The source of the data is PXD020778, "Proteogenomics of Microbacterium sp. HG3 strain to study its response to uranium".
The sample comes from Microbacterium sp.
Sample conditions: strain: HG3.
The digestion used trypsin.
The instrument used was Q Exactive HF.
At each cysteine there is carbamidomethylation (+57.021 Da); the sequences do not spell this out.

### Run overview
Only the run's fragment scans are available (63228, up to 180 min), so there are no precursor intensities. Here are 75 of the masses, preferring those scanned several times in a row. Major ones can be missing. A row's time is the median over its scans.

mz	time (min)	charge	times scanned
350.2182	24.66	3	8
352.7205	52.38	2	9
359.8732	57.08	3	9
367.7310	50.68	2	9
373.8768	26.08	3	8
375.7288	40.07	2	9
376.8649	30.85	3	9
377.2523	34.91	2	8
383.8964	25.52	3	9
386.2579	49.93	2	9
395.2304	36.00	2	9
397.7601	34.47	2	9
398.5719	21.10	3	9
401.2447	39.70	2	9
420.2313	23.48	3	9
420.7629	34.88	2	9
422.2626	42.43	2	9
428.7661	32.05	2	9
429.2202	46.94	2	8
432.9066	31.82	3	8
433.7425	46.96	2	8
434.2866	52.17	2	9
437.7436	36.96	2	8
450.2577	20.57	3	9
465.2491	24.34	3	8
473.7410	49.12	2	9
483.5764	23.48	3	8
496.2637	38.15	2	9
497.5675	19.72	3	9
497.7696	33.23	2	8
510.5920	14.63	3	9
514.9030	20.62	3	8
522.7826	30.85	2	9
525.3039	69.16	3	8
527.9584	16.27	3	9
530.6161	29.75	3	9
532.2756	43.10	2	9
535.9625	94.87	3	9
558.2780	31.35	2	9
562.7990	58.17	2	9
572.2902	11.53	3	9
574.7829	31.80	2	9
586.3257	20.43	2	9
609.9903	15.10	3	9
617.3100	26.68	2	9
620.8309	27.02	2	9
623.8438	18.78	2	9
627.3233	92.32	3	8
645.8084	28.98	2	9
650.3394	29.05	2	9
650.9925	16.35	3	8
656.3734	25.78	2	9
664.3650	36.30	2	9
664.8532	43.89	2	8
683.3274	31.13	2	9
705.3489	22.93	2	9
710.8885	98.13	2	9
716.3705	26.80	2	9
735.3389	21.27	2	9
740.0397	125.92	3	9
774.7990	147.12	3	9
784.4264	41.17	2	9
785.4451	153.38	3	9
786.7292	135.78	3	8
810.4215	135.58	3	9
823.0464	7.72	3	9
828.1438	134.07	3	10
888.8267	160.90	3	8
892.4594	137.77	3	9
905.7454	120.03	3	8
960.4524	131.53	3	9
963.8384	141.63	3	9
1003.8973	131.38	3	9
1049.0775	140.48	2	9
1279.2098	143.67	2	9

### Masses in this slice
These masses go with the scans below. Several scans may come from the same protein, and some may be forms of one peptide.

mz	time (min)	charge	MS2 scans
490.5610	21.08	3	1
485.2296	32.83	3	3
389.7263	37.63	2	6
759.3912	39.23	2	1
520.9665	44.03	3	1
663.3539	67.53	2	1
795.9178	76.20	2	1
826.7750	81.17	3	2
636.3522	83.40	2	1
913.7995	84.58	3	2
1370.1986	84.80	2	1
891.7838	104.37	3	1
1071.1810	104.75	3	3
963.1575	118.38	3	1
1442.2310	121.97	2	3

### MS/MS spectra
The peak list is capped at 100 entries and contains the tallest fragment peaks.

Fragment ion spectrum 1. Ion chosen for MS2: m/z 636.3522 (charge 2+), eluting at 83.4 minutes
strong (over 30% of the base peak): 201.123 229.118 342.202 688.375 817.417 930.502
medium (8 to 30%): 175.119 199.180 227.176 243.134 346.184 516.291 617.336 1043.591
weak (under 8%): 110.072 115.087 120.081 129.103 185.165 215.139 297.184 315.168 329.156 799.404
What it could be:
* DLLLEATGLGGGR - 99%
Marked peaks: y1 = 175.12, int LL-CO = 199.18, a2 = 201.12, int LE-CO = 215.14, int LL = 227.18, b2 = 229.12, int LE = 243.13, y4-NH3 = 329.16, b3 = 342.20, y4 = 346.18, y6 = 516.29, y7 = 617.34, y8 = 688.38, y9-H2O = 799.40, y9 = 817.42, y10 = 930.50, y11 = 1043.59

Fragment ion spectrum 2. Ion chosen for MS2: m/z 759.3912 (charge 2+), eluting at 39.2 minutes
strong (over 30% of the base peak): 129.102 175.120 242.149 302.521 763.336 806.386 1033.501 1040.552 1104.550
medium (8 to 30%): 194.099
What it could be:
* AGLATAQVNQELM[Oxidation]R - 65%
* AGIATAQVNQELM[Oxidation]R - 20%
Marked peaks, taking the likeliest candidate: y1 = 175.12, b3 = 242.15, y6 = 806.39, y9-CH4SO = 1040.55, y9 = 1104.55

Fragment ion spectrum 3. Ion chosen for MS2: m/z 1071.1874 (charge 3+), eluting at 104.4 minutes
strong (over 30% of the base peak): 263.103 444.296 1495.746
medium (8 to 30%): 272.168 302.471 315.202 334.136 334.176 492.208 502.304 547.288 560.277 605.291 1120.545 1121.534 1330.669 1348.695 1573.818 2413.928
What it could be:
* FDATGILFAGDDVTDEDAM[Oxidation]RVLQPGDLGVR picked at isotope +2 - 50%
* FDATGILFAGDDVTDEDAM[Oxidation]RVLEPGDLGVR picked at isotope +1 - 5%
* something unlisted - 45%
Marked peaks, taking the likeliest candidate: b2 = 263.10, b3 = 334.14, y4 = 444.30, b5 = 492.21, b6 = 605.29

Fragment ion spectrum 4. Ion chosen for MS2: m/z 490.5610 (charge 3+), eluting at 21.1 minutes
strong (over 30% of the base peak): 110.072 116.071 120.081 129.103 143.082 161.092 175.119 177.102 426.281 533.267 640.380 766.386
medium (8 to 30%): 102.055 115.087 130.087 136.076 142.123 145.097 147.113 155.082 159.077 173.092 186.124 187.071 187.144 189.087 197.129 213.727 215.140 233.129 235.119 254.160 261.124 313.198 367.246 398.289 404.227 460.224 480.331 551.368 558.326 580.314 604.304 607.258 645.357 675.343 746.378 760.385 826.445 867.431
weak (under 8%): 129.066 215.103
What it could be:
* STPYAAGM[Oxidation]AAESAAR - 90%
Marked peaks: imm. E = 102.06, imm. Y = 136.08, a2 = 161.09, y1 = 175.12, b2 = 189.09, y4 = 404.23, y5 = 533.27, y6 = 604.30, y7 = 675.34
Further peaks fit a co-eluting peptide: RGVLVDADSPQSVK (3+, m/z 490.94): y1 = 147.11, b3 = 313.20, b4 = 426.28, y5 = 558.33, b6 = 640.38, y6 = 645.36, y7 = 760.39, b8 = 826.45

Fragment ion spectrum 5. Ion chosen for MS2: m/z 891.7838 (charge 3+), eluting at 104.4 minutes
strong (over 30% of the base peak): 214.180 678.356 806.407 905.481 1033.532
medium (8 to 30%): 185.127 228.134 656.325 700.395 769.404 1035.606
What it could be:
* IAEDLQVITQEGDEVQVQFGDLAR - 90%
Marked peaks: b2 = 185.13, int QV = 228.13, y6 = 678.36, b7 = 769.40, y7 = 806.41, y8 = 905.48, y9 = 1033.53

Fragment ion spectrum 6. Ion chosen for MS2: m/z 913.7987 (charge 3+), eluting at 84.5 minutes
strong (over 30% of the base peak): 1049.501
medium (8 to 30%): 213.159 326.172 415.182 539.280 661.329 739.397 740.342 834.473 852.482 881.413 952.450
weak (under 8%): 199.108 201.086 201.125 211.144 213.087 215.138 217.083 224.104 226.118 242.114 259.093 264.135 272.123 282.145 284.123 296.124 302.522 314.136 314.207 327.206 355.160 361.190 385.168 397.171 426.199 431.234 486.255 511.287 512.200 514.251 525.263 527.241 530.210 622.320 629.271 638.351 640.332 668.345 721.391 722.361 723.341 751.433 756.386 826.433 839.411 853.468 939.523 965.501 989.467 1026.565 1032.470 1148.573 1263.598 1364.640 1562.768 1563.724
What it could be:
* VLTPDAAALPIDPTTDVPAGYTEQQR - 99%
Marked peaks: int TP = 199.11, int LP = 211.14, int PD = 213.09, b2 = 213.16, int LT = 215.14, int TD = 217.08, int PAG = 226.12, int PDA = 284.12, int TPD-H2O = 296.12, int TPD = 314.14, b3 = 314.21, int PID = 326.17, int PDAA = 355.16, int DPTT = 415.18, int PDAAA = 426.20, y3 = 431.23, int PTTDV = 514.25, y9^2+ = 525.26, int PDAAAL = 539.28, y5 = 661.33, b8-H2O = 721.39, b8 = 739.40, b9-H2O = 834.47, b9 = 852.48, y7 = 881.41, y8 = 952.45, y9-NH3 = 1032.47, y9 = 1049.50, y10 = 1148.57, y11 = 1263.60, y12 = 1364.64, y14 = 1562.77

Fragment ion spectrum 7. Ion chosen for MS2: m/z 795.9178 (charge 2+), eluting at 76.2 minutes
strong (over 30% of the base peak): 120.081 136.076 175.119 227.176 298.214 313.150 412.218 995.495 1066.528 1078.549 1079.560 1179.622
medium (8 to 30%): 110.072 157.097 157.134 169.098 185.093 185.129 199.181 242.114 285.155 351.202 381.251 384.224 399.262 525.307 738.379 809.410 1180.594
What it could be:
* PSGAVIAWASSGGVGFK - 99%
Marked peaks: imm. F = 120.08, a2 = 157.10, int IA-CO = 157.13, b2 = 185.09, int IA = 185.13, b3 = 242.11, a4 = 285.16, b4 = 313.15, y3 = 351.20, a5 = 384.22, b5 = 412.22, b6 = 525.31, y8 = 738.38, y9 = 809.41, y10 = 995.50, y11 = 1066.53, y12 = 1179.62

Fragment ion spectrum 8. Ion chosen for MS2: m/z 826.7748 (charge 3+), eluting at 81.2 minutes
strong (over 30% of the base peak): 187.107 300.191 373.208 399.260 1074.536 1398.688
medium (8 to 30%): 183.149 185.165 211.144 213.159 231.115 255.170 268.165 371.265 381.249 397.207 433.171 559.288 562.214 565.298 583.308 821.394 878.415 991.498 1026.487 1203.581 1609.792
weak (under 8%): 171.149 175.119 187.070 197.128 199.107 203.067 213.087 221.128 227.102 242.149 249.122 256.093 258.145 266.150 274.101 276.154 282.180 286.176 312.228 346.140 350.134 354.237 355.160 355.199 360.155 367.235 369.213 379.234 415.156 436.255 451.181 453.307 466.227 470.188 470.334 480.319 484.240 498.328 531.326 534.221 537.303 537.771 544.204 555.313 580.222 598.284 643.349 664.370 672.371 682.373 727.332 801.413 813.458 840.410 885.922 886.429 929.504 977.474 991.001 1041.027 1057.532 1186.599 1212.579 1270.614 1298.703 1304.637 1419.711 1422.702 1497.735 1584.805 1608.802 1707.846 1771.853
What it could be:
* SVLVVPLGESVPDEQKEIWPEK - 99%
Marked peaks: b2 = 187.11, int GES-H2O = 256.09, y2-H2O = 258.15, int PLG = 268.17, int GES = 274.10, y2 = 276.15, b3-H2O = 282.18, b3 = 300.19, int VLV = 312.23, y3-H2O = 355.20, int VPLG = 367.24, a4 = 371.27, y3 = 373.21, b4-H2O = 381.25, int PLGE = 397.21, b4 = 399.26, int PDEQ = 470.19, a5 = 470.33, b5-H2O = 480.32, int PLGES = 484.24, b5 = 498.33, y4 = 559.29, int PLGESV = 583.31, int PDEQK = 598.28, y5 = 672.37, y6 = 801.41, y15^2+ = 885.92, y15^2+ M+1 = 886.43, y7 = 929.50, y17^2+ = 991.00, y17^2+ M+1 = 991.50, y9 = 1186.60, y11 = 1398.69

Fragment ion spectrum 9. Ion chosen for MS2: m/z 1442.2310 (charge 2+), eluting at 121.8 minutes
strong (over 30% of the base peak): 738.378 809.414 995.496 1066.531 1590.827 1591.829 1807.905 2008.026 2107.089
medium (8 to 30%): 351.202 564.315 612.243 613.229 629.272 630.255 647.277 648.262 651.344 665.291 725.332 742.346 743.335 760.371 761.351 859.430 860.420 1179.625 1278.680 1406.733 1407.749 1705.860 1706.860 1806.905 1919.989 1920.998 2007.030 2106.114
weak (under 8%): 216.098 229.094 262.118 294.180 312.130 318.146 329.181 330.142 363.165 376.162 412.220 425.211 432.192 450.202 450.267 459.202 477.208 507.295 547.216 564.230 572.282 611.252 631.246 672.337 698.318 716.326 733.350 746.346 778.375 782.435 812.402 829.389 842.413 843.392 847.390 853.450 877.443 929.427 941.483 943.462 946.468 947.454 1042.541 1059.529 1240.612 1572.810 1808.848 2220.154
Against scan 7, this peptide measures about 1292.63 Da heavier. Shared peaks include that scan's y3, y8, y9, y10, y11 and y12.
What it could be:
* STFNNTIVSITDPSGAVIAWASSGGVGFK - 99%
Marked peaks: int NT = 216.10, int NN = 229.09, int FN = 262.12, y2 = 294.18, int NNT-H2O = 312.13, b3-H2O = 318.15, int NTI = 329.18, int NNT = 330.14, y3 = 351.20, int TFN = 363.17, int FNN = 376.16, int PSGAV = 412.22, b4-H2O = 432.19, b4 = 450.20, y4 = 450.27, int TFNN = 477.21, y5 = 507.30, b5-NH3 = 547.22, y6 = 564.32, b6-H2O = 647.28, b6-NH3 = 648.26, y7 = 651.34, b6 = 665.29, y8 = 738.38, b7-H2O = 760.37, b7-NH3 = 761.35, b7 = 778.38, y9 = 809.41, b8-H2O = 859.43, b8-NH3 = 860.42, b8 = 877.44, b9-H2O = 946.47, b9-NH3 = 947.45, y10 = 995.50, y11 = 1066.53, y12 = 1179.63, y13 = 1278.68, y15 = 1406.73, y17-H2O = 1572.81, y17 = 1590.83, y17 M+1 = 1591.83, y18 = 1705.86, y18 M+1 = 1706.86, y19 = 1806.91, y19 M+1 = 1807.91, y20 = 1919.99, y20 M+1 = 1921.00, y21 = 2007.03, y21 M+1 = 2008.03, y22 = 2106.11

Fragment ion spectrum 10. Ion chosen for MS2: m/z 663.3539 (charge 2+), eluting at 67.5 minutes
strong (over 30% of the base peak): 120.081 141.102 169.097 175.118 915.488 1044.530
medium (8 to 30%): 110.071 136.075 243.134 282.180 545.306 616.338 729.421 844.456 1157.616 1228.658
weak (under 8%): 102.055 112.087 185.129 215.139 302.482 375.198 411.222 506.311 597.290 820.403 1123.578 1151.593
What it could be:
* PALEADIAAVAER - 99%
Marked peaks: imm. E = 102.06, imm. R-NH3 = 112.09, a2 = 141.10, b2 = 169.10, y1 = 175.12, int AL = 185.13, int LE-CO = 215.14, int LE = 243.13, b3 = 282.18, y3 = 375.20, b4 = 411.22, y5 = 545.31, b6 = 597.29, y6 = 616.34, y7 = 729.42, y8 = 844.46, y9 = 915.49, y10 = 1044.53, b12 = 1151.59, y11 = 1157.62, y12 = 1228.66

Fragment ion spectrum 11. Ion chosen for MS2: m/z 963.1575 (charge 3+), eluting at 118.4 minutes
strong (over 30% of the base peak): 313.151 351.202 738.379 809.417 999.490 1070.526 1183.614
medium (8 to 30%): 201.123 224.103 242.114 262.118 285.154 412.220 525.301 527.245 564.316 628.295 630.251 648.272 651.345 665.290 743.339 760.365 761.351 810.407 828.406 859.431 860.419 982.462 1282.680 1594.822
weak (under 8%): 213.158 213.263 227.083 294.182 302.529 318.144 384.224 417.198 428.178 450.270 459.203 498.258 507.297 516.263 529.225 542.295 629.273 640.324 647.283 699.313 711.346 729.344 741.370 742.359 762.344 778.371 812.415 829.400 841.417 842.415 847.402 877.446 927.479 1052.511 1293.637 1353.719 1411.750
Compared with scan 9, this peptide measures about 4.00 Da heavier. Shared peaks include that scan's y2, y3, y4, y5, y6, y7, y8 and y9. Shifted by that mass: scan 9's y10 to 999.49, y11 to 1070.53, y12 to 1183.61, y13 to 1282.68, y17 to 1594.82.
What it could be:
* STFNNTIVSITDPSGAVIAW[Trp->Kynurenin]ASSGGVGFK - 90%
Marked peaks: int SI = 201.12, int IV = 213.16, int PSG-H2O = 224.10, int PSG = 242.11, int FN = 262.12, y2 = 294.18, int PSGA = 313.15, b3-H2O = 318.14, y3 = 351.20, int PSGAV = 412.22, int SITD = 417.20, y4 = 450.27, y5 = 507.30, int PSGAVI = 525.30, y6 = 564.32, b6-H2O = 647.28, y7 = 651.35, b6 = 665.29, y8 = 738.38, b7-H2O = 760.37, b7-NH3 = 761.35, b7 = 778.37, y9 = 809.42, b8-H2O = 859.43, b8-NH3 = 860.42, b8 = 877.45, y10-NH3 = 982.46, y10 = 999.49, y11-H2O = 1052.51, y11 = 1070.53, y12 = 1183.61, y13 = 1282.68, b12 = 1293.64, y14 = 1353.72, y17 = 1594.82

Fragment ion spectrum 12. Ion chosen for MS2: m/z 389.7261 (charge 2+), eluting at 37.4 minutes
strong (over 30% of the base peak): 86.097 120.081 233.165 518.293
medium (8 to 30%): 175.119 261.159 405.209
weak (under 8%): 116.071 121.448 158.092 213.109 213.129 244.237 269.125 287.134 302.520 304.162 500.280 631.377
What it could be: unidentified

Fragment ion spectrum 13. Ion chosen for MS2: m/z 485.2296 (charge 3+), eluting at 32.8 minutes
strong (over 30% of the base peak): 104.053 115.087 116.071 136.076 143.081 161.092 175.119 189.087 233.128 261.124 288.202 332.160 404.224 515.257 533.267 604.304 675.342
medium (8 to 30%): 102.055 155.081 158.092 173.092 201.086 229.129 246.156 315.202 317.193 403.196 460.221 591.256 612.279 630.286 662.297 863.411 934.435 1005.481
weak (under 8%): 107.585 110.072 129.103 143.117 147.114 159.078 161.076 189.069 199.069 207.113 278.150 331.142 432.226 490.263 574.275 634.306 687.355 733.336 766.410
Relative to scan 4, this peptide measures about 15.99 Da lighter. The peaks in common include scan 4's b2, y1, y4, y5, y6 and y7.
What it could be:
* STPYAAGMAAESAAR - 99%
Marked peaks: imm. E = 102.06, imm. M = 104.05, int AA-CO = 115.09, imm. Y = 136.08, int AA = 143.08, y1-NH3 = 158.09, int SA = 159.08, a2 = 161.09, int AE-CO = 173.09, y1 = 175.12, int GM = 189.07, b2 = 189.09, int AE = 201.09, y2-NH3 = 229.13, int PY-CO = 233.13, y2 = 246.16, int PY = 261.12, y3 = 317.19, int AAGM = 331.14, int PYA = 332.16, int PYAA = 403.20, y4 = 404.22, int PYAAG = 460.22, y5-H2O = 515.26, y5 = 533.27, int PYAAGM = 591.26, y6 = 604.30, b7-H2O = 630.29, y7 = 675.34, y9 = 863.41, y10 = 934.44, y11 = 1005.48

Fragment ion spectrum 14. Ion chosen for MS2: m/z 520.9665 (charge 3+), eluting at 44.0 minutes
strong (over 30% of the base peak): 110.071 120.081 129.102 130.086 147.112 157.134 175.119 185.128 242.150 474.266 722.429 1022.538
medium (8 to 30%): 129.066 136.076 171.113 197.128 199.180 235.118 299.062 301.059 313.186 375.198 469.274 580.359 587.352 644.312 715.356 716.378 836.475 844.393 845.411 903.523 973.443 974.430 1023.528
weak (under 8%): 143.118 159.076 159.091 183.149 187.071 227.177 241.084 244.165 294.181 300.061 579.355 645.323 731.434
What it could be:
* GAIALLGENPRPPGAK - 99%
Marked peaks: b2 = 129.07, y1-H2O = 129.10, y1-NH3 = 130.09, y1 = 147.11, b3 = 242.15, b4 = 313.19, y5 = 469.27, y7 = 722.43, y8 = 836.48, y10 = 1022.54

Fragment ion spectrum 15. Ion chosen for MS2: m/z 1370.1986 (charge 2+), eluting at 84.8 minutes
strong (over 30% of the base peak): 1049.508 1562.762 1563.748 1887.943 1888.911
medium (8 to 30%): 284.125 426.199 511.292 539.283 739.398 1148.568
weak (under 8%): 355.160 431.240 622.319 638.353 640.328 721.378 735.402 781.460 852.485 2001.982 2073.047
The same neutral mass as scan 6, at another charge and at about the same time. The peaks in common include that scan's b8, b9, y3, y9, y10 and y14.
What it could be:
* VLTPDAAALPIDPTTDVPAGYTEQQR - 60%
* something unlisted - 40%
Marked peaks: int PDA = 284.13, int PDAAA = 426.20, y3 = 431.24, int PDAAAL = 539.28, b8-H2O = 721.38, b8 = 739.40, b9 = 852.49, y9 = 1049.51, y10 = 1148.57, y14 = 1562.76, y17 = 1887.94

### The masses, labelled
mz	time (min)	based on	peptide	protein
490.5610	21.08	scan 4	STPYAAGM[Oxidation]AAESAAR	rpsK
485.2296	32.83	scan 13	STPYAAGMAAESAAR	rpsK
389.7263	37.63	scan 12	unknown	-
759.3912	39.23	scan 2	AGLATAQVNQELM[Oxidation]R (I or L uncertain)	-
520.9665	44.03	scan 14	GAIALLGENPRPPGAK	-
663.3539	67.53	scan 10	PALEADIAAVAER	-
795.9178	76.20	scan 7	PSGAVIAWASSGGVGFK	rpsK
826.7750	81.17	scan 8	SVLVVPLGESVPDEQKEIWPEK	-
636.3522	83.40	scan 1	DLLLEATGLGGGR	-
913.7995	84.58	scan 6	VLTPDAAALPIDPTTDVPAGYTEQQR	-
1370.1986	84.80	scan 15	VLTPDAAALPIDPTTDVPAGYTEQQR (uncertain)	-
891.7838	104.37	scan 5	IAEDLQVITQEGDEVQVQFGDLAR	-
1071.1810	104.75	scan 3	FDATGILFAGDDVTDEDAM[Oxidation]RVLQPGDLGVR picked at isotope +2 (uncertain)	-
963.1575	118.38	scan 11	STFNNTIVSITDPSGAVIAW[Trp->Kynurenin]ASSGGVGFK	rpsK
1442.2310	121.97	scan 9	STFNNTIVSITDPSGAVIAWASSGGVGFK	rpsK

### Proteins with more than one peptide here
- Scans 4, 7, 9, 11 and 13: 3 peptides of 30S ribosomal protein S11 (rpsK, A0ACD4B3U1, Microbacterium maritypicum). These scans cover residues 28-56 and 61-75 of its 132 residues.